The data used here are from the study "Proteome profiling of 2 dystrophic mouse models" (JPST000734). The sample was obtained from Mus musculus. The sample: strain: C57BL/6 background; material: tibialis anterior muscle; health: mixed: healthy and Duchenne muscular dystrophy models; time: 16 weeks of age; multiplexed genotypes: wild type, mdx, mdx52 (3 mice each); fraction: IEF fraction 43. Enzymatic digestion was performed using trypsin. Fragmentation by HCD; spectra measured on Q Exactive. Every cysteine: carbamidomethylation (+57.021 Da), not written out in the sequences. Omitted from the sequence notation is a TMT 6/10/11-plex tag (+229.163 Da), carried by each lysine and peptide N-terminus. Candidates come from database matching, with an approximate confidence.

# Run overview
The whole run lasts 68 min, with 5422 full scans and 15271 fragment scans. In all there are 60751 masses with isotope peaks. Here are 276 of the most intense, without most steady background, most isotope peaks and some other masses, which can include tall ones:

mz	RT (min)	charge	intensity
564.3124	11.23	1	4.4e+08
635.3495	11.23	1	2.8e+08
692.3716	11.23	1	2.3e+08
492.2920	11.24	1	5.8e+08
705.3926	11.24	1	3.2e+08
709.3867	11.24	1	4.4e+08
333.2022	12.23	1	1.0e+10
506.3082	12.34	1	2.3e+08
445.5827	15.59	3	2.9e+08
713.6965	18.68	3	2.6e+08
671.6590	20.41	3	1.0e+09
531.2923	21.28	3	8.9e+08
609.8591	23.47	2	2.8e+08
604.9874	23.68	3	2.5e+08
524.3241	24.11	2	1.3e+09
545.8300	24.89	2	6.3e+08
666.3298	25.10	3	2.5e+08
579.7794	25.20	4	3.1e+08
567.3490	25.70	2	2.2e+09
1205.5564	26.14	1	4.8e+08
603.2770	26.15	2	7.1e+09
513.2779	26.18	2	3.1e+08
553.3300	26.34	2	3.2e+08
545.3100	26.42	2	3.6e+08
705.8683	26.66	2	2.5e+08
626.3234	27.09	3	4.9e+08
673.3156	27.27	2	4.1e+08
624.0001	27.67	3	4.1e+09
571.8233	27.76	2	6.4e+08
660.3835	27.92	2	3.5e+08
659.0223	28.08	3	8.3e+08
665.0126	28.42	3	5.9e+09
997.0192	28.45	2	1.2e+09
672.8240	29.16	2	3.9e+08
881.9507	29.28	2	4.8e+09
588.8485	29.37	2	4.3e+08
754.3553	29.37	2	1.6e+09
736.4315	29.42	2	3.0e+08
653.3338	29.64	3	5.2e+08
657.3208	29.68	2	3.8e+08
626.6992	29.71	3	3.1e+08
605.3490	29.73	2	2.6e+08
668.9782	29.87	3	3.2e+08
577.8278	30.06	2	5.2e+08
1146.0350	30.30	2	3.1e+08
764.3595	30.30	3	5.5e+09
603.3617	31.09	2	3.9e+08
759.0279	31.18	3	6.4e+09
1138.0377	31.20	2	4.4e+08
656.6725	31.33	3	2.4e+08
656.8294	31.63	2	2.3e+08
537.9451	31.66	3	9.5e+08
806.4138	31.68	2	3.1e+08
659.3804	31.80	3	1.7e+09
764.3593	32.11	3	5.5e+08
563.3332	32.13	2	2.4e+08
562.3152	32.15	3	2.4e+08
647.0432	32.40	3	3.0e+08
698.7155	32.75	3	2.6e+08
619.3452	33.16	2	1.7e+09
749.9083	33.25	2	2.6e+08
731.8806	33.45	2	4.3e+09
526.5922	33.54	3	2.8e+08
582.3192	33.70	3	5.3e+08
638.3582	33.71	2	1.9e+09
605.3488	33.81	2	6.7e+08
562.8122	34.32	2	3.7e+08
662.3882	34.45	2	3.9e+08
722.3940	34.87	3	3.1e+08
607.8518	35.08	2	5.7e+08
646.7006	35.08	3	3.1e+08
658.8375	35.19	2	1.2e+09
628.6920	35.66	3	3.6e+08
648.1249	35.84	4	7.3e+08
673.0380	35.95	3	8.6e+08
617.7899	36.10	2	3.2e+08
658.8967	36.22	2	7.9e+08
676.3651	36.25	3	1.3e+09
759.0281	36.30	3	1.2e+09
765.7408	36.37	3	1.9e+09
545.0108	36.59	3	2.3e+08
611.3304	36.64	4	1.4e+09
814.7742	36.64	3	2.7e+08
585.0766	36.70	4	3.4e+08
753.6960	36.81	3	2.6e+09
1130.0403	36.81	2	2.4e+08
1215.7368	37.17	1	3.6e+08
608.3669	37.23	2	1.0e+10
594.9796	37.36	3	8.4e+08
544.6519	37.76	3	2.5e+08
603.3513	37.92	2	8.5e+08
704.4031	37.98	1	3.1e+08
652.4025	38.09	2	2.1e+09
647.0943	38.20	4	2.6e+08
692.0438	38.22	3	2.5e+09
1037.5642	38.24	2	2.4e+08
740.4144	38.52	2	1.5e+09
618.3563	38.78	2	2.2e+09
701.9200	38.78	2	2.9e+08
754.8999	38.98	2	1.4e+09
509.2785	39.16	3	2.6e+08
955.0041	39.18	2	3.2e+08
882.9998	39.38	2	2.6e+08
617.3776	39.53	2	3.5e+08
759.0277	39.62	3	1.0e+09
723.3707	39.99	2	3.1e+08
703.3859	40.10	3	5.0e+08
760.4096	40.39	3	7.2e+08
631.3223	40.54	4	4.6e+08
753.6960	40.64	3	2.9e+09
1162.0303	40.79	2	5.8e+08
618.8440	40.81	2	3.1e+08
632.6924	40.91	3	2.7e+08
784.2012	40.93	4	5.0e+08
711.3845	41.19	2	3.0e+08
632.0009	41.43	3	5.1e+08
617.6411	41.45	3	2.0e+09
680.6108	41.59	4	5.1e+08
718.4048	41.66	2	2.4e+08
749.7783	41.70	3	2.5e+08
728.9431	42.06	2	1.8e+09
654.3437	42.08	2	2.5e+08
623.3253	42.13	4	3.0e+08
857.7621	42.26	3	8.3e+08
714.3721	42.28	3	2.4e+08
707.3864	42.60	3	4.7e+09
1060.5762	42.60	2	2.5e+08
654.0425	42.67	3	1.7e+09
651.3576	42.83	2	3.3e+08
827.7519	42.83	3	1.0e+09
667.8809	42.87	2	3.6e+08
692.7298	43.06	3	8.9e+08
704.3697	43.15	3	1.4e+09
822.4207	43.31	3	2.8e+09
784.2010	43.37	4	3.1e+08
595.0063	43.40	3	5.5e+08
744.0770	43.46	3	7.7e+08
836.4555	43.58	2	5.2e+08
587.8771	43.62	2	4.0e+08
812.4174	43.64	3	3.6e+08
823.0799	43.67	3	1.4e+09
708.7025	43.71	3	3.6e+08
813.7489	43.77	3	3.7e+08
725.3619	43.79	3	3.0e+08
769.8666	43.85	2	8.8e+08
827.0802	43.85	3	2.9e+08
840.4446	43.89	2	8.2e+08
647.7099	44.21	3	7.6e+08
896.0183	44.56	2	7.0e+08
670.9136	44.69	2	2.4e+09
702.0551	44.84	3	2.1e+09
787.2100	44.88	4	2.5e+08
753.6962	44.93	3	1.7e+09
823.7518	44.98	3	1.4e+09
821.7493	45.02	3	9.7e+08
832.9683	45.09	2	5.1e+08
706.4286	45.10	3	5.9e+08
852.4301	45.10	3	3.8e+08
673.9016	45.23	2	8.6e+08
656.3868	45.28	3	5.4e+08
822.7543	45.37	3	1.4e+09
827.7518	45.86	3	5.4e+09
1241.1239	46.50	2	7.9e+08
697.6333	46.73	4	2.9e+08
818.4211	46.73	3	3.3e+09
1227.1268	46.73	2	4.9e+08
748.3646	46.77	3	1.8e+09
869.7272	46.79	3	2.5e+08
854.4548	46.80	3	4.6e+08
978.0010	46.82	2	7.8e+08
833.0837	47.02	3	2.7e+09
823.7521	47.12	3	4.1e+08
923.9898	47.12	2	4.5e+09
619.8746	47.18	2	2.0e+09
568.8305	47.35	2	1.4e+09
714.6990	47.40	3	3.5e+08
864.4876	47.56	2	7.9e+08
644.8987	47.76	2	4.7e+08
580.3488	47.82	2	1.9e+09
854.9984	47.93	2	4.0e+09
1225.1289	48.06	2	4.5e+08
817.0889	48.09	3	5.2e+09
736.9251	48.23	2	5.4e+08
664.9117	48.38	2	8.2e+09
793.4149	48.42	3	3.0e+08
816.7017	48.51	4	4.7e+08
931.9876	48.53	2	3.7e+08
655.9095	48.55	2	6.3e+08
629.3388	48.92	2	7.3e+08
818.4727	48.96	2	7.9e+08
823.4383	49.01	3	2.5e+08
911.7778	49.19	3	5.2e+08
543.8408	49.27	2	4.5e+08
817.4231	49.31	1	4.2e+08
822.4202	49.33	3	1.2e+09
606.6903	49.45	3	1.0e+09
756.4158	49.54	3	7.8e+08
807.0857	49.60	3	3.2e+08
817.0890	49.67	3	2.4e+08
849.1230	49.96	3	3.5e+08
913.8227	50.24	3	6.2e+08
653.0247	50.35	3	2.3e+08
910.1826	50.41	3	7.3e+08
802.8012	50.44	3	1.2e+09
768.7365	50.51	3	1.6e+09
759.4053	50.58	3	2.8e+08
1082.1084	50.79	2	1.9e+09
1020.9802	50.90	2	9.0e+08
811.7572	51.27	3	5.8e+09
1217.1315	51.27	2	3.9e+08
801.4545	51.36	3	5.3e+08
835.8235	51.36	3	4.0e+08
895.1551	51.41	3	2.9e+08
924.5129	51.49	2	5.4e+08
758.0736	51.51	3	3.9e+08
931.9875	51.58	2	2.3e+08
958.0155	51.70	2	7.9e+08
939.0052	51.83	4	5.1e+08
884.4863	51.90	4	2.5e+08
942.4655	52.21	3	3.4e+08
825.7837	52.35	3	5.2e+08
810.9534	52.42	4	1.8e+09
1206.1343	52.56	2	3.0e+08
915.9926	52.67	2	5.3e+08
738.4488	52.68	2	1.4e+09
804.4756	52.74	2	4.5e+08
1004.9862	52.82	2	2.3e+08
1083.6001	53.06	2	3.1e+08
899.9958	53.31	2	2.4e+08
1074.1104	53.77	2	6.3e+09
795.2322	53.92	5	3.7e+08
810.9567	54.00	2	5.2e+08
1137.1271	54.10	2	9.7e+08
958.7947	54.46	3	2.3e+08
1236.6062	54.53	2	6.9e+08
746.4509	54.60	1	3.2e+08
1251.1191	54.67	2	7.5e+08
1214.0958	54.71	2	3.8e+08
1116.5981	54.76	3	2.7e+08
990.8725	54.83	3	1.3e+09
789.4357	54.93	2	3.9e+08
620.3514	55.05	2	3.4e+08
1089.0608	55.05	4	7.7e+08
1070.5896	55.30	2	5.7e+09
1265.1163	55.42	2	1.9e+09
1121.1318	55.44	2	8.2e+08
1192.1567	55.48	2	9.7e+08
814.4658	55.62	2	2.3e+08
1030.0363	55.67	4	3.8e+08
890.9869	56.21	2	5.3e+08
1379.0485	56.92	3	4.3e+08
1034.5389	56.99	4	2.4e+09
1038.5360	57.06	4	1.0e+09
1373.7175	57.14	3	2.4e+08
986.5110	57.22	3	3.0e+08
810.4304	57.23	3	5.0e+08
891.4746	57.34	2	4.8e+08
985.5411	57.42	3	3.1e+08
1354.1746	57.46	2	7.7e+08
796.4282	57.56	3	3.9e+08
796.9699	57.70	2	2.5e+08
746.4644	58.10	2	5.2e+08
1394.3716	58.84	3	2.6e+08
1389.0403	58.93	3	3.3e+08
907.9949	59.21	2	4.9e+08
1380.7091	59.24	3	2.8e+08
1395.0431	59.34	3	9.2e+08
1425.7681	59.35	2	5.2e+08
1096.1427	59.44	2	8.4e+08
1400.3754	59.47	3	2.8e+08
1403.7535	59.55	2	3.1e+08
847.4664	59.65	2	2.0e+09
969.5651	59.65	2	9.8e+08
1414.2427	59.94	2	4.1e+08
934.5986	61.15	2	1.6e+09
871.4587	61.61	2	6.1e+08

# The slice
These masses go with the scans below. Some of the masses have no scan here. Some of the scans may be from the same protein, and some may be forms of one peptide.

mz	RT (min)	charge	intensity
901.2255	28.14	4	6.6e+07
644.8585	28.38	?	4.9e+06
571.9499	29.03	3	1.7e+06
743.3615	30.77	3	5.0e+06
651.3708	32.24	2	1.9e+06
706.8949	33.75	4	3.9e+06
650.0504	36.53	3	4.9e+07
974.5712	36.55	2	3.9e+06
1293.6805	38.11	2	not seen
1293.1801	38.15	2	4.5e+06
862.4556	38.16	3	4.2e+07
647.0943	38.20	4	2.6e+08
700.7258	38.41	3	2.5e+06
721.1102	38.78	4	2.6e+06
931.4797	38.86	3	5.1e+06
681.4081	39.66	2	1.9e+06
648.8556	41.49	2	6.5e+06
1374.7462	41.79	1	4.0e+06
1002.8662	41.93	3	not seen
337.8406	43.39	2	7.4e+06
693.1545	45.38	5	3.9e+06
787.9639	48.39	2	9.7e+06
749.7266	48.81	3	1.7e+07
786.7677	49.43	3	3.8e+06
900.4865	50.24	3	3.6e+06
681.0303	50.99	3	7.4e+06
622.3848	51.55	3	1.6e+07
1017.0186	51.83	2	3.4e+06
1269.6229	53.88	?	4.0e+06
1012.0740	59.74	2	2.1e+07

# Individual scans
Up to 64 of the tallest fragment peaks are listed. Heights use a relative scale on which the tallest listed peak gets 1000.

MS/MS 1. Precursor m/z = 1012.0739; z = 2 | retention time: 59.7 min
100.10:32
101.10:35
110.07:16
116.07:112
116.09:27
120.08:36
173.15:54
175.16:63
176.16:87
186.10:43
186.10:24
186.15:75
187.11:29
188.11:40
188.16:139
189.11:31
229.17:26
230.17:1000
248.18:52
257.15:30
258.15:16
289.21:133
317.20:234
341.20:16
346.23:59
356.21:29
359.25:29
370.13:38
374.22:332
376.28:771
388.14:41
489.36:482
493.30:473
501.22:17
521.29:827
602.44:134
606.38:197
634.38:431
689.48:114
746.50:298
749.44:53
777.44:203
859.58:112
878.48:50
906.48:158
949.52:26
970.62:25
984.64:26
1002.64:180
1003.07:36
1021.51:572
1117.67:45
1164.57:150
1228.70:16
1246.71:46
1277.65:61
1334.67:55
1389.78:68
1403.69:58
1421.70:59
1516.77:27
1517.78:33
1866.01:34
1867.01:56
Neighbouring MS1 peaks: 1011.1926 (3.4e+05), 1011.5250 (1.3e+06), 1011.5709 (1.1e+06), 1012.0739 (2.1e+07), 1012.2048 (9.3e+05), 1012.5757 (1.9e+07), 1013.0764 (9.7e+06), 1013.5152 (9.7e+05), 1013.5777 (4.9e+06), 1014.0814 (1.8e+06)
First choice: SGFIE[Methyl]EDE[Methyl]LGSILK
Match confidence: very likely, 90%
From: Parvalbumin alpha (Pvalb, P32848)
Annotated peaks: 376.28: y1, 489.36: y2, 602.44: y3, 689.48: y4, 746.50: y5, 859.58: y6, 1002.64: y7, 1117.67: y8, 1246.71: y9, 1389.78: y10, 317.20: b1, 374.22: b2, 521.29: b3, 634.38: b4, 777.44: b5, 906.48: b6, 1021.51: b7, 1164.57: b8, 1277.65: b9, 1334.67: b10, 1421.70: b11, 359.25: y1-NH3, 984.64: y7-H2O, 1228.70: y9-H2O, 356.21: b2-H2O, 1403.69: b11-H2O, 1516.77: b12-H2O, 289.21: a1, 346.23: a2, 493.30: a3, 606.38: a4, 749.44: a5, 878.48: a6, 1003.07: parent-H2O++, 257.15: IE[Methyl] internal, 258.15: LGS internal, 370.13: E[Methyl]ED-H2O internal, 388.14: E[Methyl]ED internal, 501.22: IE[Methyl]ED internal, 120.08: immonium F, 230.17: tag ion, 1517.78: b12-H2O isotope

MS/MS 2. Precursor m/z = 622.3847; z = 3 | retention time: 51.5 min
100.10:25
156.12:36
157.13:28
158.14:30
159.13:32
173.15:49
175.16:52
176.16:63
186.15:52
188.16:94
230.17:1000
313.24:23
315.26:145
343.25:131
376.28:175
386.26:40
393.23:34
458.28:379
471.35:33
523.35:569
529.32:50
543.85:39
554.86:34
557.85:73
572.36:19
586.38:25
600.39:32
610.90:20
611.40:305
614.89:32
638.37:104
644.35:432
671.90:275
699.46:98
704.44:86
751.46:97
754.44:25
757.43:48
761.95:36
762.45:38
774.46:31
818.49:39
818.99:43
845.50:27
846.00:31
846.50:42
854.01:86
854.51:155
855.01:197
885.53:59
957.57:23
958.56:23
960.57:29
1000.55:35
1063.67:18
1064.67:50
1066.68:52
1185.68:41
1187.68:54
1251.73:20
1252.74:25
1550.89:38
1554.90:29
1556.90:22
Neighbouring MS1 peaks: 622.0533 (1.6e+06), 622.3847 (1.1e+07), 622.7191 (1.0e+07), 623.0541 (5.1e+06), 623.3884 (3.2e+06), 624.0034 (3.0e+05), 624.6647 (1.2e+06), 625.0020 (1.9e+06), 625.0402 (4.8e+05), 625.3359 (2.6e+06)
First choice: IDADLKLDFK
Match confidence: near certain, 99%
From: GMP reductase 1 (Gmpr, Q9DCZ1)
Annotated peaks: 376.28: y1, 523.35: y2, 638.37: y3, 751.46: y4, 554.86: y5++, 611.40: y6++, 704.44: y8++, 761.95: y9++, 343.25: b1, 458.28: b2, 529.32: b3, 644.35: b4, 757.43: b5, 557.85: b6++, 671.90: b8++, 315.26: a1, 471.35: LK internal, 586.38: DLK internal, 699.46: DLKL internal, 230.17: tag ion, 762.45: y9++ isotope

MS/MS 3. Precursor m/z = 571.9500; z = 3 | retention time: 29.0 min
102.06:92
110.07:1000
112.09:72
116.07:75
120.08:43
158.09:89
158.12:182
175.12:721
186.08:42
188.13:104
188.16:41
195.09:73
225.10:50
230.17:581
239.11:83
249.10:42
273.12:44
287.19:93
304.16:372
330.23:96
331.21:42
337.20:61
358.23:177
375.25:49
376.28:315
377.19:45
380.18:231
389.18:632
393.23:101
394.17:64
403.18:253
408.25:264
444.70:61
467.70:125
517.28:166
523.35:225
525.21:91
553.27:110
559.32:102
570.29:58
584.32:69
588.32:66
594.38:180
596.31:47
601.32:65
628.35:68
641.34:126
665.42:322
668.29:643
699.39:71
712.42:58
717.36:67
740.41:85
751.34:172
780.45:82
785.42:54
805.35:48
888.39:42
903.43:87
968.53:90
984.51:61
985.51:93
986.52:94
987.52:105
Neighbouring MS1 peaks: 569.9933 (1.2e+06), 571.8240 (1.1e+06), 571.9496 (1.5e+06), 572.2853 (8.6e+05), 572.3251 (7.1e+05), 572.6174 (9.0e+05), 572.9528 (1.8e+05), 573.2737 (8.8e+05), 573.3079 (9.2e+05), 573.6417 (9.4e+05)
First choice: YCDHEN[Deamidated]AAFK
Match confidence: near certain, 99%
From: Torsin-1A-interacting protein 1 (Tor1aip1, Q921T2) (or a close relative)
Annotated peaks: 376.28: y1, 523.35: y2, 594.38: y3, 665.42: y4, 780.45: y5, 393.23: b1, 553.27: b2, 668.29: b3, 805.35: b4, 403.18: b4++, 467.70: b5++, 525.21: b6++, 394.17: b4-H2O++, 102.06: immonium E, 110.07: immonium H, 120.08: immonium F, 230.17: tag ion

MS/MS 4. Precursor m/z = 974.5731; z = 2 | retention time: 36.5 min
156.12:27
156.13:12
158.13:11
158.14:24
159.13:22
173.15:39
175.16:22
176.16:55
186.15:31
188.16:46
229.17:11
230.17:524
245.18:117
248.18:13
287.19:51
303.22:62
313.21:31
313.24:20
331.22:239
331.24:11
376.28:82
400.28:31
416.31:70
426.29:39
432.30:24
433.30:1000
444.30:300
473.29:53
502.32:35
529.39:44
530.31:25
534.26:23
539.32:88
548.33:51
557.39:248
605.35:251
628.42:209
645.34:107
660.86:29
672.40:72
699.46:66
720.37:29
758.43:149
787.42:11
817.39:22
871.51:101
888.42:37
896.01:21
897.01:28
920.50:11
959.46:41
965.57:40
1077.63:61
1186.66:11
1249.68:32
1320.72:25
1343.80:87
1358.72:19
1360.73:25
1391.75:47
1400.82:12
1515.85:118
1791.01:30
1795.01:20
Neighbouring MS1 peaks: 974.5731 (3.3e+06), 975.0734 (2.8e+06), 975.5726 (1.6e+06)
First choice: TLLAAGDKDGDGK
Match confidence: near certain, 99%
From: Parvalbumin alpha (Pvalb, P32848)
Annotated peaks: 376.28: y1, 433.30: y2, 548.33: y3, 605.35: y4, 720.37: y5, 1077.63: y6, 539.32: y6++, 1249.68: y8, 1320.72: y9, 660.86: y9++, 1391.75: y10, 331.22: b1, 444.30: b2, 557.39: b3, 628.42: b4, 699.46: b5, 871.51: b7, 1343.80: b9, 672.40: b9++, 1400.82: b10, 1515.85: b11, 758.43: b11++, 530.31: y3-H2O, 426.29: b2-H2O, 303.22: a1, 416.31: a2, 529.39: a3, 965.57: parent-H2O++, 473.29: DK internal, 645.34: GDKD internal, 230.17: tag ion

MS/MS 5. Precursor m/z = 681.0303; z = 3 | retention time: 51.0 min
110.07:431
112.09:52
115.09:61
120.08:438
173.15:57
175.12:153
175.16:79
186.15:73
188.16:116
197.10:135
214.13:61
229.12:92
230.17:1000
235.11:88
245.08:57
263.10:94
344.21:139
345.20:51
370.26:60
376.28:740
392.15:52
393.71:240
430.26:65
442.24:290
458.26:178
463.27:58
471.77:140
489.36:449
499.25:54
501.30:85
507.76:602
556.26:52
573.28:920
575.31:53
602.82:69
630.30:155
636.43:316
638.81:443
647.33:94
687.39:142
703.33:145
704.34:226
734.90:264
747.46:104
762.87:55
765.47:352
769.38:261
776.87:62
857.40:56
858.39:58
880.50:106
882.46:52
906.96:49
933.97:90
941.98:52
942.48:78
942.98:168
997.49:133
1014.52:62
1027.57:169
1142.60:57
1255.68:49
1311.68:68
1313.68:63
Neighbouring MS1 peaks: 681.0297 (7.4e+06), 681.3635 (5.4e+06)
First choice: NNDGRIDFDEFLK
Match confidence: near certain, 99%
From: Troponin C, skeletal muscle (Tnnc2, P20801)
Annotated peaks: 376.28: y1, 489.36: y2, 636.43: y3, 765.47: y4, 880.50: y5, 1027.57: y6, 1142.60: y7, 1255.68: y8, 734.90: y10++, 344.21: b1, 458.26: b2, 573.28: b3, 630.30: b4, 393.71: b5++, 1014.52: b7, 507.76: b7++, 638.81: b9++, 703.33: b10++, 776.87: b11++, 747.46: y4-H2O, 556.26: b3-NH3, 769.38: b5-NH3, 882.46: b6-NH3, 997.49: b7-NH3, 499.25: b7-NH3++, 430.26: a2, 214.13: GR internal, 229.12: ID internal, 235.11: DF-CO internal, 245.08: DE internal, 263.10: DF internal, 392.15: FDE internal, 442.24: DGRI internal, 112.09: immonium R-NH3, 120.08: immonium F, 230.17: tag ion

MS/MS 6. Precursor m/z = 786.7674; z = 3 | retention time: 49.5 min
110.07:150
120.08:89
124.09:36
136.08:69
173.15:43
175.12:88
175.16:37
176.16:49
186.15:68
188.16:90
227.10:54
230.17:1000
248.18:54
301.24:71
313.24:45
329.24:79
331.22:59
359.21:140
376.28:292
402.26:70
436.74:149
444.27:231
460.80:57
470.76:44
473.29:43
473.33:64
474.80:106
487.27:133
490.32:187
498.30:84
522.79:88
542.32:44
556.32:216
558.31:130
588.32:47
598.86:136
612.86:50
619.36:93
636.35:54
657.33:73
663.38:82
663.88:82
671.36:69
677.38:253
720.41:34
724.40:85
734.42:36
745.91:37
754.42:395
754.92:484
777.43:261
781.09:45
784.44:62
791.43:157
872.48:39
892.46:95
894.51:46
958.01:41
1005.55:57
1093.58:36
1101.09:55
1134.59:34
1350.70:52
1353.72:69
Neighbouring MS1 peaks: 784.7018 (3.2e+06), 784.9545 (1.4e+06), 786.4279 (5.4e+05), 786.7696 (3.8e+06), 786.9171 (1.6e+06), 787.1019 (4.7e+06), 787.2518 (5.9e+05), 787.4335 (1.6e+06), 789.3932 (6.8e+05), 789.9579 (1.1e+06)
First choice: VDKFM[Dioxidation]IELDGTENK
Match confidence: very likely, 90%
From: Beta-enolase (Eno3, P21550)
Annotated peaks: 376.28: y1, 490.32: y2, 619.36: y3, 720.41: y4, 777.43: y5, 892.46: y6, 1005.55: y7, 1134.59: y8, 958.01: y12++, 329.24: b1, 444.27: b2, 474.80: b4++, 556.32: b5++, 612.86: b6++, 677.38: b7++, 791.43: b9++, 473.29: y2-NH3, 301.24: a1, 781.09: parent-NH3+++, 120.08: immonium F, 230.17: tag ion

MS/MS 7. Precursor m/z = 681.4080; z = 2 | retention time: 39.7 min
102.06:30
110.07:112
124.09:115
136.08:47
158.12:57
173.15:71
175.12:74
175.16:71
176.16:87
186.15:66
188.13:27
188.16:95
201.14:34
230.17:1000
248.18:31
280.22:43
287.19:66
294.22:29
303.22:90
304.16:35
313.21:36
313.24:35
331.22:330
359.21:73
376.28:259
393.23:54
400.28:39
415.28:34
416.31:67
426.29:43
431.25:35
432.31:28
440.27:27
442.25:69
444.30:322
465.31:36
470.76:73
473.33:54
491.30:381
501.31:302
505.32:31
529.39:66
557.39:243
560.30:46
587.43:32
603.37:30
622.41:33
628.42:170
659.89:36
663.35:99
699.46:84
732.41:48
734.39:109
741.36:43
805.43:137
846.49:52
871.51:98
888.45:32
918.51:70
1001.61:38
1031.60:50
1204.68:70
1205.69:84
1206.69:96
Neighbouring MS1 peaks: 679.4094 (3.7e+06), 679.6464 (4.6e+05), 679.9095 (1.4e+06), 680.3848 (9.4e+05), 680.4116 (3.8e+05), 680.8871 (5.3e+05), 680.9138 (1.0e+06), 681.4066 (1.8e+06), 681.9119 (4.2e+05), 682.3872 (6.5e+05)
Against scan 4, the neutral mass is about 586.33 Da lighter. Recurring here: that scan's b1, b2, b3, b4, b5 and b7. Moved by the same mass: scan 4's y6 to 491.30 (y2 here), y8 to 663.35 (y4 here), y9 to 734.39 (y5 here), y10 to 805.43 (y6 here).
First choice: TLLAAGDKD
Match confidence: near certain, 99%
From: Parvalbumin alpha (Pvalb, P32848)
Annotated peaks: 491.30: y2, 663.35: y4, 734.39: y5, 805.43: y6, 918.51: y7, 1031.60: y8, 331.22: b1, 444.30: b2, 557.39: b3, 628.42: b4, 699.46: b5, 871.51: b7, 426.29: b2-H2O, 303.22: a1, 416.31: a2, 529.39: a3, 230.17: tag ion

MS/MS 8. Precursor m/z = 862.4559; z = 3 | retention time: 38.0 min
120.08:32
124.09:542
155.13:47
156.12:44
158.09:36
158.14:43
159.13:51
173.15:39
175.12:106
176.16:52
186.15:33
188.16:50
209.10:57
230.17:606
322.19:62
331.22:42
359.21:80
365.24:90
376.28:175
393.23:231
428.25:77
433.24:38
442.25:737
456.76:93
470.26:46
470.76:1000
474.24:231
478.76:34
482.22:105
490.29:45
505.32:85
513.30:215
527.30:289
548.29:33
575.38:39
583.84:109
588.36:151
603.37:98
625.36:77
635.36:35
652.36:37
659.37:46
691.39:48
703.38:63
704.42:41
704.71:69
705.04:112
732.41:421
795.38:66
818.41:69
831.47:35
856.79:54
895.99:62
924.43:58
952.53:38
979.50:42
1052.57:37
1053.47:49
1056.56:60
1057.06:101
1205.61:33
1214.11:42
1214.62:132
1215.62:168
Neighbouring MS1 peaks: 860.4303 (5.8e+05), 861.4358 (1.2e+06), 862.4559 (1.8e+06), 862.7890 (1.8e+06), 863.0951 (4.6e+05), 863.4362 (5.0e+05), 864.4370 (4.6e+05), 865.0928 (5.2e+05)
First choice: EDAKGKSEEELAECFR
Match confidence: very likely, 90%
From: Troponin C, skeletal muscle (Tnnc2, P20801)
Annotated peaks: 175.12: y1, 322.19: y2, 482.22: y3, 795.38: y6, 924.43: y7, 1053.47: y8, 1056.56: y14++, 704.71: y14+++, 359.21: b1, 474.24: b2, 831.47: b9++, 895.99: b10++, 952.53: b11++, 1052.57: b13++, 158.09: y1-NH3, 331.22: a1, 856.79: parent-NH3+++, 120.08: immonium F, 230.17: tag ion, 705.04: y14+++ isotope, 1057.06: y14++ isotope

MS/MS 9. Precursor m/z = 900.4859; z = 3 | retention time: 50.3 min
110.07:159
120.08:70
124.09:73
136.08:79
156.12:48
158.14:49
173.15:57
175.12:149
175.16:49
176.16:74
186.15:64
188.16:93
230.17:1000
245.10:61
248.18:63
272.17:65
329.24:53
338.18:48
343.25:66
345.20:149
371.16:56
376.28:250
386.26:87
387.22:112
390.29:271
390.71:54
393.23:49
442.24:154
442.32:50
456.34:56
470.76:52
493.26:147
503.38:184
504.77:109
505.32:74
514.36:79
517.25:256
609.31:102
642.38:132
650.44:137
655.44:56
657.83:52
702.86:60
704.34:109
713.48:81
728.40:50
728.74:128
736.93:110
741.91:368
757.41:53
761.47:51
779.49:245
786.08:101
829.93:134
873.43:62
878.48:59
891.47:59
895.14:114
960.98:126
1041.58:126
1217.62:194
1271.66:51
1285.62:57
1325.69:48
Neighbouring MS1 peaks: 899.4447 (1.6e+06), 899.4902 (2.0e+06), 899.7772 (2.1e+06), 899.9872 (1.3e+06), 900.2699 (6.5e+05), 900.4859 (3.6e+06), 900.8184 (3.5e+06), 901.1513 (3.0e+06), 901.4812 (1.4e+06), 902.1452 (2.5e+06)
First choice: unknown

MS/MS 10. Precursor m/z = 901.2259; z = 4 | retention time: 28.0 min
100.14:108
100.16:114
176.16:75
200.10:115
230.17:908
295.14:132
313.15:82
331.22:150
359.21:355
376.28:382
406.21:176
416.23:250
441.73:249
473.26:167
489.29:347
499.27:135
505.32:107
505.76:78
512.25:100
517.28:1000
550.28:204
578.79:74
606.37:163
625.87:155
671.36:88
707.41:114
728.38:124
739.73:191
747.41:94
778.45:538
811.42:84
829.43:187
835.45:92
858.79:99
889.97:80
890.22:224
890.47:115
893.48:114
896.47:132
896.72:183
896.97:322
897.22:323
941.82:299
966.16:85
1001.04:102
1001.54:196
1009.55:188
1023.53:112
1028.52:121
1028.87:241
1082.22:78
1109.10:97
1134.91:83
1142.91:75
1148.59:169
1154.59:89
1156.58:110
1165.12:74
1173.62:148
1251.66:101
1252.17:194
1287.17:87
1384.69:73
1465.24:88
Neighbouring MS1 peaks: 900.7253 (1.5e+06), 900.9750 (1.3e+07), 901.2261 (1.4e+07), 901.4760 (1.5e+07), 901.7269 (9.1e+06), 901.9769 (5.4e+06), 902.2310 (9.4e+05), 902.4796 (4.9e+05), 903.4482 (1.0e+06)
First choice: EGTPGGTAQAGVEAQPARAENEKDATTEK isolated at M+1
Match confidence: near certain, 99%
From: Ryanodine receptor 1 (Ryr1, E9PZQ0)
Annotated peaks: 376.28: y1, 505.32: y2, 606.37: y3, 707.41: y4, 778.45: y5, 893.48: y6, 625.87: y7++, 747.41: y9++, 1009.55: y14++, 1109.10: y16++, 739.73: y16+++, 1173.62: y17++, 1251.66: y19++, 1287.17: y20++, 1028.87: y26+++, 359.21: b1, 416.23: b2, 517.28: b3, 671.36: b5, 728.38: b6, 829.43: b7, 1028.52: b9, 1156.58: b11, 1384.69: b13, 941.82: b24+++, 1001.04: y14-NH3++, 1165.12: y17-NH3++, 499.27: b3-H2O, 811.42: b7-H2O, 331.22: a1, 489.29: a3, 896.47: parent-H2O++++, 896.72: parent-NH3++++, 200.10: AQ internal, 313.15: GTPG internal, 512.25: PGGTAQ internal, 230.17: tag ion, 896.97: parent-NH3++++ isotope, 897.22: parent-NH3++++ 2nd isotope, 1001.54: y14-NH3++ isotope, 1252.17: y19++ isotope

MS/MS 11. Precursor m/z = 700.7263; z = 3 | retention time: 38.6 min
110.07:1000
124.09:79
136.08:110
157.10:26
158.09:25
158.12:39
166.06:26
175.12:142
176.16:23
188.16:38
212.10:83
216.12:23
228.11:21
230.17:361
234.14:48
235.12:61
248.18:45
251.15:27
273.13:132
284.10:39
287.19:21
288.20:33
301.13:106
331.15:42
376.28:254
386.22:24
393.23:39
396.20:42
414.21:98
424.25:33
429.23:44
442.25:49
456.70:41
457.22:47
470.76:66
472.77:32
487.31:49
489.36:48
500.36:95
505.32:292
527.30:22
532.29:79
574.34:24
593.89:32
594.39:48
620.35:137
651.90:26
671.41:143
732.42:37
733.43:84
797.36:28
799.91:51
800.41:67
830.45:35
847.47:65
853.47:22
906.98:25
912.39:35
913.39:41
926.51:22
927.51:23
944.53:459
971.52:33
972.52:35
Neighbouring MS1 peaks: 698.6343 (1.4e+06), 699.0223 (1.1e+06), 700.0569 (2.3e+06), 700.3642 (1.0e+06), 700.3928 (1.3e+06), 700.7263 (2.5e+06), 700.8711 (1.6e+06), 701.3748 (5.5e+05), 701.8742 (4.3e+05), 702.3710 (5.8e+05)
First choice: GHEEDDITKDIVLR isolated at M+2
Match confidence: likely, 80%
From: Wolframin (Wfs1, P56695), if the peptide is right
Annotated peaks: 175.12: y1, 288.20: y2, 500.36: y4, 593.89: y8++, 287.19: b1, 424.25: b2, 797.36: b5, 912.39: b6, 456.70: b6++, 799.91: b10++, 158.09: y1-NH3, 574.34: TKD internal, 110.07: immonium H, 230.17: tag ion, 594.39: y8++ isotope, 800.41: b10++ isotope, 913.39: b6 isotope

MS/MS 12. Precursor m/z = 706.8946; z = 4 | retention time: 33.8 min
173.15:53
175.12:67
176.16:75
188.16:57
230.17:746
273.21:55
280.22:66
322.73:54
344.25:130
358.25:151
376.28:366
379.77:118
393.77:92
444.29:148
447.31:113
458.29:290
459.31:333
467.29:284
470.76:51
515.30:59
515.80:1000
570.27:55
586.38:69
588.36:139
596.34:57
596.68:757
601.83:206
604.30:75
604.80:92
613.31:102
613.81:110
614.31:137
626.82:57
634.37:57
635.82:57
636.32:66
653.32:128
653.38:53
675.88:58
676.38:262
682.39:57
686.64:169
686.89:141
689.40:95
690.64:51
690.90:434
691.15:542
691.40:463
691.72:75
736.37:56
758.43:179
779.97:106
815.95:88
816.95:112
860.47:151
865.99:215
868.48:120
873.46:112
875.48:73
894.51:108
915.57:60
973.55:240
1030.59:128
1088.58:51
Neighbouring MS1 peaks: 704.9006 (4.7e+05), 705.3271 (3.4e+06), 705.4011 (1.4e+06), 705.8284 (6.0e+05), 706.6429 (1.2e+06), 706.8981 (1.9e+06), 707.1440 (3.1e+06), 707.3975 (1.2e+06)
First choice: KGAAEDGDKLDIGNTEM[Oxidation]K
Match confidence: near certain, 99%
From: B-cell receptor-associated protein 31 (Bcap31, Q61335)
Annotated peaks: 376.28: y1, 322.73: b2++, 358.25: b3++, 393.77: b4++, 915.57: b5, 458.29: b5++, 1030.59: b6, 515.80: b6++, 601.83: b8++, 894.51: b11++, 596.68: b11+++, 634.37: b12+++, 653.38: b13+++, 691.40: b14+++, 459.31: y2-CH4SO, 588.36: y3-CH4SO, 689.40: y4-CH4SO, 736.37: y4-NH3, 973.55: y7-CH4SO, 1088.58: y8-CH4SO, 860.47: y11-H2O++, 690.90: parent-CH4SO++++, 586.38: DKL internal, 230.17: tag ion, 691.15: parent-CH4SO++++ isotope

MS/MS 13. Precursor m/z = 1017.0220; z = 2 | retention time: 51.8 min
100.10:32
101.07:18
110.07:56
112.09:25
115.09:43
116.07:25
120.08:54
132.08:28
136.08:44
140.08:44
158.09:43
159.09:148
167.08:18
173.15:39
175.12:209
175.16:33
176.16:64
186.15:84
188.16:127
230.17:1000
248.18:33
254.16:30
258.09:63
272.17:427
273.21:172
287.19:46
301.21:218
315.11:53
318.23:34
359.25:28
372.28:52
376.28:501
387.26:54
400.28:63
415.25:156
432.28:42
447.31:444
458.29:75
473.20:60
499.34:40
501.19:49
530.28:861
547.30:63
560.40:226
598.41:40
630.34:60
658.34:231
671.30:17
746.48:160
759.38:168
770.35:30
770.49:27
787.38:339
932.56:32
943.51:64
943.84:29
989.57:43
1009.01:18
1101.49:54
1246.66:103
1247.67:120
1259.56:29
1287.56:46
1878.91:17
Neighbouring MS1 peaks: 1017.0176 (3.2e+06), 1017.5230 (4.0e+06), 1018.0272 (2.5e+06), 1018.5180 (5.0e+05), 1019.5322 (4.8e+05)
First choice: ANDQEPCGWWLAK
Match confidence: near certain, 99%
From: RNA-binding protein FXR1 (Fxr1, Q61584)
Annotated peaks: 376.28: y1, 447.31: y2, 560.40: y3, 746.48: y4, 932.56: y5, 989.57: y6, 1246.66: y8, 301.21: b1, 415.25: b2, 530.28: b3, 658.34: b4, 787.38: b5, 1101.49: b8, 1287.56: b9, 359.25: y1-NH3, 770.35: b5-NH3, 273.21: a1, 387.26: a2, 630.34: a4, 759.38: a5, 258.09: PC internal, 315.11: PCG internal, 501.19: PCGW internal, 101.07: immonium Q, 159.09: immonium W, 230.17: tag ion, 1247.67: y8 isotope

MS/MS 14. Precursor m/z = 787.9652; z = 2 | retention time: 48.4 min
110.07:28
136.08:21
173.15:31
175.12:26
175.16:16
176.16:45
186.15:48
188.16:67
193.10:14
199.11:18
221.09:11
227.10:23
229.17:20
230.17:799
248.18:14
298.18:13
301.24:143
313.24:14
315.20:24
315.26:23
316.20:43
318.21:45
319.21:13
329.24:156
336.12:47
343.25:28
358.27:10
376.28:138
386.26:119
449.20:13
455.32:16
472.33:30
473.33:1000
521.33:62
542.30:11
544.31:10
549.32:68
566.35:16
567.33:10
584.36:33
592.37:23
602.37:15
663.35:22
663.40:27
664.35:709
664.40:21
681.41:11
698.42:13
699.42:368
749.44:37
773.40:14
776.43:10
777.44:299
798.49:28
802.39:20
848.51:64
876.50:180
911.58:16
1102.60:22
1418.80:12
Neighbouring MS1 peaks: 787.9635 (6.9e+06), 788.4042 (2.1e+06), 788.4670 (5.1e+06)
First choice: VGYDLVPEPK
Match confidence: near certain, 99%
From: Cytochrome c oxidase subunit 5A, mitochondrial (Cox5a, P12787)
Annotated peaks: 376.28: y1, 473.33: y2, 602.37: y3, 699.42: y4, 798.49: y5, 911.58: y6, 329.24: b1, 386.26: b2, 549.32: b3, 664.35: b4, 777.44: b5, 876.50: b6, 1102.60: b8, 455.32: y2-H2O, 584.36: y3-H2O, 681.41: y4-H2O, 301.24: a1, 358.27: a2, 521.33: a3, 749.44: a5, 848.51: a6, 193.10: GY-CO internal, 199.11: PE-CO internal, 221.09: GY internal, 227.10: PE internal, 336.12: GYD internal, 449.20: GYDL internal, 136.08: immonium Y, 230.17: tag ion

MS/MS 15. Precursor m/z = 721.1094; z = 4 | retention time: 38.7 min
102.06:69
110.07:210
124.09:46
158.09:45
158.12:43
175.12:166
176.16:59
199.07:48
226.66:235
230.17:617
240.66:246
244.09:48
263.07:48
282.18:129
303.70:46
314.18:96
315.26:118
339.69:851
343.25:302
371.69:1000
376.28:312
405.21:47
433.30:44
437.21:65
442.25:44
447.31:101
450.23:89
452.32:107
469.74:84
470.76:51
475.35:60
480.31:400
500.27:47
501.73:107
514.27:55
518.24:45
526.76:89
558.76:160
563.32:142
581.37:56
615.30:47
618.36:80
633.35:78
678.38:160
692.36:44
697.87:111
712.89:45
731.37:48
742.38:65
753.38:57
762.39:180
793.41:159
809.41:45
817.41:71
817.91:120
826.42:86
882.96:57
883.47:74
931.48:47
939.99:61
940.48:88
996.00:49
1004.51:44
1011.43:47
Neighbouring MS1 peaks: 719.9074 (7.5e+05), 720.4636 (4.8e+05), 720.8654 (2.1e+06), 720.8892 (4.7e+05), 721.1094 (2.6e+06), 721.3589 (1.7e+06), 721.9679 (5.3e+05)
First choice: LHM[Oxidation]DMENLQEEKDTEISSTR isolated at M+1
Match confidence: near certain, 99%
From: Sarcolemmal membrane-associated protein (Slmap, Q3URD3)
Annotated peaks: 175.12: y1, 450.23: y4, 563.32: y5, 692.36: y6, 793.41: y7, 633.35: y9++, 697.87: y10++, 762.39: y11++, 826.42: y12++, 882.96: y13++, 939.99: y14++, 1004.51: y15++, 343.25: b1, 480.31: b2, 240.66: b2++, 314.18: b3++, 742.38: b4, 371.69: b4++, 437.21: b5++, 501.73: b6++, 558.76: b7++, 615.30: b8++, 158.09: y1-NH3, 753.38: y11-H2O++, 817.41: y12-H2O++, 817.91: y12-NH3++, 931.48: y14-NH3++, 996.00: y15-NH3++, 678.38: b4-CH4SO, 315.26: a1, 452.32: a2, 244.09: EN internal, 263.07: M[Oxidation]D internal, 731.37: EEKD internal, 102.06: immonium E, 110.07: immonium H, 230.17: tag ion, 883.47: y13++ isotope, 940.48: y14++ isotope

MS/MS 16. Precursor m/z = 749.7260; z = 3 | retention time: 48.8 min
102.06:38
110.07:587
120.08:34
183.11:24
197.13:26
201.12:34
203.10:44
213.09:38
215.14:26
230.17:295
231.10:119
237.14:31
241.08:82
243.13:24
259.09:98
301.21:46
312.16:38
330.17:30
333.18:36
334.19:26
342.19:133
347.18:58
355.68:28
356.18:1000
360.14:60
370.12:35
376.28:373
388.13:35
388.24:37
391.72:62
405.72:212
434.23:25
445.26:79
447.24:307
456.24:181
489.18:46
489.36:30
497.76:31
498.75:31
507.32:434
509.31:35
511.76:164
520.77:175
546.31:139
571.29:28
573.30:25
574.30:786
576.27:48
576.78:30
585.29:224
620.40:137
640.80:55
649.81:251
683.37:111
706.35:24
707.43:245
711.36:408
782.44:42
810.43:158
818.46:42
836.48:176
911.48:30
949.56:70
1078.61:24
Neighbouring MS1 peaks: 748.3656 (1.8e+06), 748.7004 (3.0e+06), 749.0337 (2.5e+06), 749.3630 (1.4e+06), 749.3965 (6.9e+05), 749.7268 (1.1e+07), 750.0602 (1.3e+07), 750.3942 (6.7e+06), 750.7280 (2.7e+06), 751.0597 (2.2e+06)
First choice: ASGEHVTEEEIESLMK
Match confidence: near certain, 99%
From: Troponin C, skeletal muscle (Tnnc2, P20801)
Annotated peaks: 376.28: y1, 507.32: y2, 620.40: y3, 707.43: y4, 836.48: y5, 949.56: y6, 1078.61: y7, 301.21: b1, 388.24: b2, 445.26: b3, 574.30: b4, 711.36: b5, 356.18: b5++, 810.43: b6, 405.72: b6++, 911.48: b7, 456.24: b7++, 520.77: b8++, 585.29: b9++, 649.81: b10++, 706.35: b11++, 818.46: y5-H2O, 347.18: b5-H2O++, 447.24: b7-H2O++, 511.76: b8-H2O++, 640.80: b10-H2O++, 546.31: a4, 683.37: a5, 782.44: a6, 183.11: VT-H2O internal, 201.12: VT internal, 203.10: TE-CO internal, 213.09: TE-H2O internal, 215.14: EI-CO internal, 231.10: TE internal, 237.14: HV internal, 241.08: EE-H2O internal, 243.13: EI internal, 259.09: EE internal, 312.16: VTE-H2O internal, 330.17: VTE internal, 360.14: TEE internal, 370.12: EEE-H2O internal, 388.13: EEE internal, 489.18: TEEE internal, 102.06: immonium E, 110.07: immonium H, 230.17: tag ion

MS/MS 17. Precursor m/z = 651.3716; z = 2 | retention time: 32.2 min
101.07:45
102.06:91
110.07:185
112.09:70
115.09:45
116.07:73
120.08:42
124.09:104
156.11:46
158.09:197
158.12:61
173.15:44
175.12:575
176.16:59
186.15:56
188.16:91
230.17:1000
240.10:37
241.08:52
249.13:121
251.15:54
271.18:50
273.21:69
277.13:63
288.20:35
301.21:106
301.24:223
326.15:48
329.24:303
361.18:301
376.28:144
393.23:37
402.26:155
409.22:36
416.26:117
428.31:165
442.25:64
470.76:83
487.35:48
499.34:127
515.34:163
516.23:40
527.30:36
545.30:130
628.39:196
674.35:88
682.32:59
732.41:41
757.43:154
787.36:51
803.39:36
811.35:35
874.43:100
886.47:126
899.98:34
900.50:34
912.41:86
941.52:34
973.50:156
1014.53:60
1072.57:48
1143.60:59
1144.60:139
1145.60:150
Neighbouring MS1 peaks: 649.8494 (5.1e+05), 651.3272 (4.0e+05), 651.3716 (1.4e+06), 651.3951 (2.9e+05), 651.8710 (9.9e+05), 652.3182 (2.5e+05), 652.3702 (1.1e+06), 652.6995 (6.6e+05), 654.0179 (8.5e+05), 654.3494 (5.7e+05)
First choice: VVAEEEQLR
Match confidence: very likely, 90%
From: Ryanodine receptor 1 (Ryr1, E9PZQ0)
Annotated peaks: 175.12: y1, 288.20: y2, 416.26: y3, 545.30: y4, 674.35: y5, 803.39: y6, 874.43: y7, 973.50: y8, 329.24: b1, 428.31: b2, 499.34: b3, 628.39: b4, 757.43: b5, 886.47: b6, 1014.53: b7, 158.09: y1-NH3, 271.18: y2-NH3, 527.30: y4-H2O, 301.24: a1, 101.07: immonium Q, 102.06: immonium E, 112.09: immonium R-NH3, 230.17: tag ion

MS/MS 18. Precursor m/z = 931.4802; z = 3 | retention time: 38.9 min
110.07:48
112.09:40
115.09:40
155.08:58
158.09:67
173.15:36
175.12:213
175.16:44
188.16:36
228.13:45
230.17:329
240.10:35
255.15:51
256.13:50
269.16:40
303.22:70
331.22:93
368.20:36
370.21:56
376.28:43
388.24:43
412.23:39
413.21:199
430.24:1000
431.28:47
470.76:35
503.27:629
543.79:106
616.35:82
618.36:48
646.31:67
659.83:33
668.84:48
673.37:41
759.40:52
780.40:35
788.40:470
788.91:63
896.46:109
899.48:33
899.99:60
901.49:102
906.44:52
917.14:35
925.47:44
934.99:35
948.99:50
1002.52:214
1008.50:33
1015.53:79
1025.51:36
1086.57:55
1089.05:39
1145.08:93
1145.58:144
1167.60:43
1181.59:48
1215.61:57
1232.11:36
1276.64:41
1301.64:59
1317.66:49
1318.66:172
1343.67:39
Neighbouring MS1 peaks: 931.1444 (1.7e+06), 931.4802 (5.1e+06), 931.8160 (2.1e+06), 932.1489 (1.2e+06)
First choice: TGDLGDINAEQLPGREHLSEPGTR isolated at M+1
Match confidence: near certain, 99%
From: Phospholipase A-2-activating protein (Plaa, P27612)
Annotated peaks: 175.12: y1, 430.24: y4, 646.31: y6, 759.40: y7, 896.46: y8, 1025.51: y9, 1181.59: y10, 788.91: y14++, 1002.52: y18++, 1145.08: y21++, 331.22: b1, 388.24: b2, 503.27: b3, 616.35: b4, 673.37: b5, 788.40: b6, 901.49: b7, 1015.53: b8, 1086.57: b9, 1215.61: b10, 1343.67: b11, 158.09: y1-NH3, 412.23: y4-H2O, 413.21: y4-NH3, 1317.66: y12-H2O, 1318.66: y12-NH3, 659.83: y12-NH3++, 780.40: y14-NH3++, 1008.50: b17-NH3++, 303.22: a1, 925.47: parent-NH3+++, 155.08: PG internal, 228.13: IN internal, 256.13: PGT internal, 110.07: immonium H, 112.09: immonium R-NH3, 230.17: tag ion, 1145.58: y21++ isotope

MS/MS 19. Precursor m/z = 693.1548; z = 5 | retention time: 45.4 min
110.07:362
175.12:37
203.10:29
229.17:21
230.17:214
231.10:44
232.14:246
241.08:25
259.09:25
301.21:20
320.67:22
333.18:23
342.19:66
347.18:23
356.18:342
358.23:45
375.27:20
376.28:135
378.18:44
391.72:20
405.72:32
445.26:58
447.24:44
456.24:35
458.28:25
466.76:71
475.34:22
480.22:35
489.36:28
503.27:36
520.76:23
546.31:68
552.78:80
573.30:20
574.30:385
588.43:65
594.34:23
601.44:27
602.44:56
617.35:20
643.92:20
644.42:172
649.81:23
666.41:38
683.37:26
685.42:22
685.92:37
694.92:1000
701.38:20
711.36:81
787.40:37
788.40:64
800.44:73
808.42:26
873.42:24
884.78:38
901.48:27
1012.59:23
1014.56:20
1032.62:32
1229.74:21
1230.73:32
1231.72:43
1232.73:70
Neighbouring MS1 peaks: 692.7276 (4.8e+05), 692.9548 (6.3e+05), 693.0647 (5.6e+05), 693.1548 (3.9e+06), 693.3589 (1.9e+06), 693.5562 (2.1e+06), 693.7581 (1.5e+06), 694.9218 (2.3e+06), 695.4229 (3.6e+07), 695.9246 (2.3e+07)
Against scan 16, the neutral mass is about 1214.58 Da heavier. Recurring here: that scan's b3, b4, b5, b5++, b6++, b7++, b8++ and b10++.
First choice: ASGEHVTEEEIE[Methyl]SLMKDGDKNNDGR
Match confidence: toss-up, 55%
Other candidates: ASGEHVTEEEIESLMKD[Methyl]GDKNNDGR - long shot, 15%; ASGEHVTEE[Methyl]EIESLMKDGDKNNDGR - long shot, 5%; ASGEHVTEEE[Methyl]IESLMKDGDKNNDGR - long shot, 5%
The site of the modification is ambiguous.
From: Troponin C, skeletal muscle (Tnnc2, P20801), if the peptide is right
Annotated peaks, assuming the first: 175.12: y1, 232.14: y2, 466.76: y6++, 552.78: y8++, 884.78: y19+++, 301.21: b1, 445.26: b3, 574.30: b4, 711.36: b5, 356.18: b5++, 405.72: b6++, 456.24: b7++, 520.76: b8++, 649.81: b10++, 347.18: b5-H2O++, 447.24: b7-H2O++, 546.31: a4, 683.37: a5, 701.38: DKNN internal, 110.07: immonium H, 230.17: tag ion

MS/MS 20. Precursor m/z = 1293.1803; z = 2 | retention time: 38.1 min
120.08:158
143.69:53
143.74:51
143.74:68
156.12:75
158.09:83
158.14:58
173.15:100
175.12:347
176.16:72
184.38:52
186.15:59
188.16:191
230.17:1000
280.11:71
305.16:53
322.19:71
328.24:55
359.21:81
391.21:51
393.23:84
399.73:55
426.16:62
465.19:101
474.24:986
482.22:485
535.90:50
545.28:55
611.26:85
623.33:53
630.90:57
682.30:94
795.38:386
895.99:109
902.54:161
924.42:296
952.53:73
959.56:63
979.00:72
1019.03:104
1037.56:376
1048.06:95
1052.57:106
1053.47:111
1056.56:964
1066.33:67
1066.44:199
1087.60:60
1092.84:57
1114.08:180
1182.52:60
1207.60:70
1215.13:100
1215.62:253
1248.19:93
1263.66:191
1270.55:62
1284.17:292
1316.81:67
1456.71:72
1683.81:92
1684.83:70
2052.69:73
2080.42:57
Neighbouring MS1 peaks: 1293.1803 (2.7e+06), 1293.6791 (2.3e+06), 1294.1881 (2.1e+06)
The same neutral mass as scan 8, at another charge and at about the same time. Recurring here: that scan's b13++, y1, y2, y3, y6, y7, y8 and y14++.
First choice: EDAKGKSEEELAECFR
Match confidence: near certain, 99%
From: Troponin C, skeletal muscle (Tnnc2, P20801)
Annotated peaks: 175.12: y1, 322.19: y2, 482.22: y3, 611.26: y4, 682.30: y5, 795.38: y6, 924.42: y7, 1053.47: y8, 1182.52: y9, 1683.81: y12, 1056.56: y14++, 1114.08: y15++, 359.21: b1, 474.24: b2, 545.28: b3, 902.54: b4, 959.56: b5, 1316.81: b6, 895.99: b10++, 952.53: b11++, 1052.57: b13++, 158.09: y1-NH3, 305.16: y2-NH3, 465.19: y3-NH3, 1048.06: y14-NH3++, 1284.17: parent-H2O++, 120.08: immonium F, 230.17: tag ion

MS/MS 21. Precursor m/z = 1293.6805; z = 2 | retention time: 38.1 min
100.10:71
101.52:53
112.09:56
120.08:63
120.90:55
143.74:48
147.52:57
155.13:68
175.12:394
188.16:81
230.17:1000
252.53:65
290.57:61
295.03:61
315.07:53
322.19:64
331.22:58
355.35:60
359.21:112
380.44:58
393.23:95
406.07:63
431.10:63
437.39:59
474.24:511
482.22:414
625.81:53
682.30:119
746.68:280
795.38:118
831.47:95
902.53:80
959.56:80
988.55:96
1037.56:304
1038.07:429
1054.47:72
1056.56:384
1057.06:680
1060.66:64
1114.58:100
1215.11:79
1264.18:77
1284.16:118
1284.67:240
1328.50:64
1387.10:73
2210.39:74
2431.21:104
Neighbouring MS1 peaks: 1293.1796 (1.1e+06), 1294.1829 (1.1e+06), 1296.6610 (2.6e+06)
First choice: EDAKGKSEEELAECFR isolated at M+1
Match confidence: near certain, 99%
From: Troponin C, skeletal muscle (Tnnc2, P20801)
Annotated peaks: 175.12: y1, 322.19: y2, 482.22: y3, 682.30: y5, 795.38: y6, 1056.56: y14++, 359.21: b1, 474.24: b2, 902.53: b4, 959.56: b5, 831.47: b9++, 331.22: a1, 1284.16: parent-H2O++, 1284.67: parent-NH3++, 112.09: immonium R-NH3, 120.08: immonium F, 230.17: tag ion, 1057.06: y14++ isotope

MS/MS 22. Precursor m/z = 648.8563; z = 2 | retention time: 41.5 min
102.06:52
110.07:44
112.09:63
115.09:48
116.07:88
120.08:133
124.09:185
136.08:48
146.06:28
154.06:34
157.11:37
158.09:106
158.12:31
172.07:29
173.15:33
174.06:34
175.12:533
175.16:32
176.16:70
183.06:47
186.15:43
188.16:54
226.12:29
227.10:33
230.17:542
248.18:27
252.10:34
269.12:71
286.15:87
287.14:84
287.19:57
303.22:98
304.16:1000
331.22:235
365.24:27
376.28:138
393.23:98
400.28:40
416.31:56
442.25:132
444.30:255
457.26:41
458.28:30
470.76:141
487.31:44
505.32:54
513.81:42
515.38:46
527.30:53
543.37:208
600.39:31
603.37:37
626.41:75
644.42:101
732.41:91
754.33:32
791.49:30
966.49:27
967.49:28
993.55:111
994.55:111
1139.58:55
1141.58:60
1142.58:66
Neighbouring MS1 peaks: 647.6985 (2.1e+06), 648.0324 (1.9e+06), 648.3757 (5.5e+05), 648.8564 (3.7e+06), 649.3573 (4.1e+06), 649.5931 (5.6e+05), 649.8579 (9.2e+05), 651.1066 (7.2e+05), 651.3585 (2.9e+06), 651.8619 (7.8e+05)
First choice: TLVTFSDER
Match confidence: near certain, 99%
From: Insulin receptor (Insr, P15208)
Annotated peaks: 175.12: y1, 304.16: y2, 754.33: y6, 966.49: y8, 331.22: b1, 444.30: b2, 543.37: b3, 644.42: b4, 791.49: b5, 993.55: b7, 157.11: y1-H2O, 158.09: y1-NH3, 286.15: y2-H2O, 287.14: y2-NH3, 626.41: b4-H2O, 303.22: a1, 416.31: a2, 515.38: a3, 102.06: immonium E, 112.09: immonium R-NH3, 120.08: immonium F, 230.17: tag ion, 967.49: y8 isotope, 994.55: b7 isotope

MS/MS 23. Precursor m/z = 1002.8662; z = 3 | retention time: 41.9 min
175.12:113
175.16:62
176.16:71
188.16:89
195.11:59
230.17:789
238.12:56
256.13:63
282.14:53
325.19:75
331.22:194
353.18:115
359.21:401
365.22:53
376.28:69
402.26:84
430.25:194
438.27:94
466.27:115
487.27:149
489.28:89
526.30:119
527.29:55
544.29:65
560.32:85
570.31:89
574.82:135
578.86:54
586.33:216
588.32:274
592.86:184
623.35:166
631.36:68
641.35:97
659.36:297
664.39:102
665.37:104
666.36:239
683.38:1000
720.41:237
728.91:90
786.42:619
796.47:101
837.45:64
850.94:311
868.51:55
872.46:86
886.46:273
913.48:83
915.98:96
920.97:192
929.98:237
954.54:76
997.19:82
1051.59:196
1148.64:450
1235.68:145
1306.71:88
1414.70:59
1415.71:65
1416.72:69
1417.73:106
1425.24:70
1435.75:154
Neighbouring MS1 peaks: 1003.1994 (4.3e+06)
First choice: EAGTAPAKE[Methyl]EDEASPPSALPPGLGSR
Match confidence: likely, 80%
Other candidates: EAGTAPAKEE[Methyl]DEASPPSALPPGLGSR - long shot, 10%
The site of the modification is ambiguous.
From: MyBP-C slow (Mybpc1, G0YZM8)
Annotated peaks, assuming the first: 175.12: y1, 489.28: y5, 586.33: y6, 683.38: y7, 796.47: y8, 954.54: y10, 1051.59: y11, 526.30: y11++, 1148.64: y12, 574.82: y12++, 1235.68: y13, 1306.71: y14, 1435.75: y15, 359.21: b1, 430.25: b2, 487.27: b3, 588.32: b4, 659.36: b5, 592.86: b8++, 664.39: b9++, 728.91: b10++, 786.42: b11++, 850.94: b12++, 886.46: b13++, 929.98: b14++, 665.37: y7-H2O, 666.36: y7-NH3, 570.31: b4-H2O, 641.35: b5-H2O, 920.97: b14-H2O++, 331.22: a1, 402.26: a2, 560.32: a4, 631.36: a5, 997.19: parent-NH3+++, 195.11: PP internal, 238.12: ASP-H2O internal, 256.13: ASP internal, 282.14: SPP internal, 325.19: PGLG internal, 353.18: ASPP internal, 365.22: LPPG internal, 466.27: PPSAL internal, 913.48: PAKE[Methyl]ED internal, 230.17: tag ion

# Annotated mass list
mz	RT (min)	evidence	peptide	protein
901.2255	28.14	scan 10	EGTPGGTAQAGVEAQPARAENEKDATTEK isolated at M+1	Ryr1
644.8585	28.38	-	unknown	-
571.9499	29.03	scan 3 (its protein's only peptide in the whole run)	YCDHEN[Deamidated]AAFK	Tor1aip1 (or a close relative) (rests on one peptide)
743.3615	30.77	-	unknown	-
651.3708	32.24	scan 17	VVAEEEQLR	Ryr1
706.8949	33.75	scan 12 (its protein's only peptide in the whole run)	KGAAEDGDKLDIGNTEM[Oxidation]K	Bcap31 (rests on one peptide)
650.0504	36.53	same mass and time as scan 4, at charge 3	TLLAAGDKDGDGK	Pvalb
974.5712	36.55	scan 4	TLLAAGDKDGDGK	Pvalb
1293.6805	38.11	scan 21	EDAKGKSEEELAECFR isolated at M+1	Tnnc2
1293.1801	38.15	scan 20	EDAKGKSEEELAECFR	Tnnc2
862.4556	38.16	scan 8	EDAKGKSEEELAECFR	Tnnc2
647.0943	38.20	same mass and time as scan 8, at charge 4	EDAKGKSEEELAECFR	Tnnc2
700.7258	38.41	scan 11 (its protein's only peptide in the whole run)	GHEEDDITKDIVLR isolated at M+2 (uncertain)	Wfs1, if the peptide is right (rests on one peptide)
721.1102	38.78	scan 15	LHM[Oxidation]DMENLQEEKDTEISSTR isolated at M+1	Slmap
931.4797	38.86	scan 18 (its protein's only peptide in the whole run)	TGDLGDINAEQLPGREHLSEPGTR isolated at M+1	Plaa (rests on one peptide)
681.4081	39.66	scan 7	TLLAAGDKD	Pvalb
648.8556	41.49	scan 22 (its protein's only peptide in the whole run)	TLVTFSDER	Insr (rests on one peptide)
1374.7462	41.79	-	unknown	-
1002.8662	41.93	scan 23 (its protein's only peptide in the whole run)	EAGTAPAKE[Methyl]EDEASPPSALPPGLGSR (site uncertain)	Mybpc1 (rests on one peptide)
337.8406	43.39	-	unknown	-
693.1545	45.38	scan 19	ASGEHVTEEEIE[Methyl]SLMKDGDKNNDGR (uncertain)	Tnnc2, if the peptide is right
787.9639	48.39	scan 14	VGYDLVPEPK	Cox5a
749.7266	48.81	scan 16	ASGEHVTEEEIESLMK	Tnnc2
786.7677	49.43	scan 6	VDKFM[Dioxidation]IELDGTENK	Eno3
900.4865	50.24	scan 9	unknown	-
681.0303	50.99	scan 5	NNDGRIDFDEFLK	Tnnc2
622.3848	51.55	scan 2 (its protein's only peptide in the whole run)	IDADLKLDFK	Gmpr (rests on one peptide)
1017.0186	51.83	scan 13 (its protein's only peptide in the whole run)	ANDQEPCGWWLAK	Fxr1 (rests on one peptide)
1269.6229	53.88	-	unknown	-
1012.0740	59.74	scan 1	SGFIE[Methyl]EDE[Methyl]LGSILK	Pvalb

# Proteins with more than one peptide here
- Scans 1, 4 and 7: 3 peptides of Parvalbumin alpha (Pvalb, P32848). These scans cover residues 56-69 and 85-97 of its 110 residues.
- Scans 5, 8, 16, 20 and 21: 3 peptides of Troponin C, skeletal muscle (Tnnc2, P20801). These scans cover residues 86-101, 122-137 and 142-154 of its 160 residues. Scan 19 may belong here too.
- Scans 10 and 17: 2 peptides of Ryanodine receptor 1 (Ryr1, E9PZQ0). These scans cover residues 1356-1384 and 3373-3381 of its 5035 residues.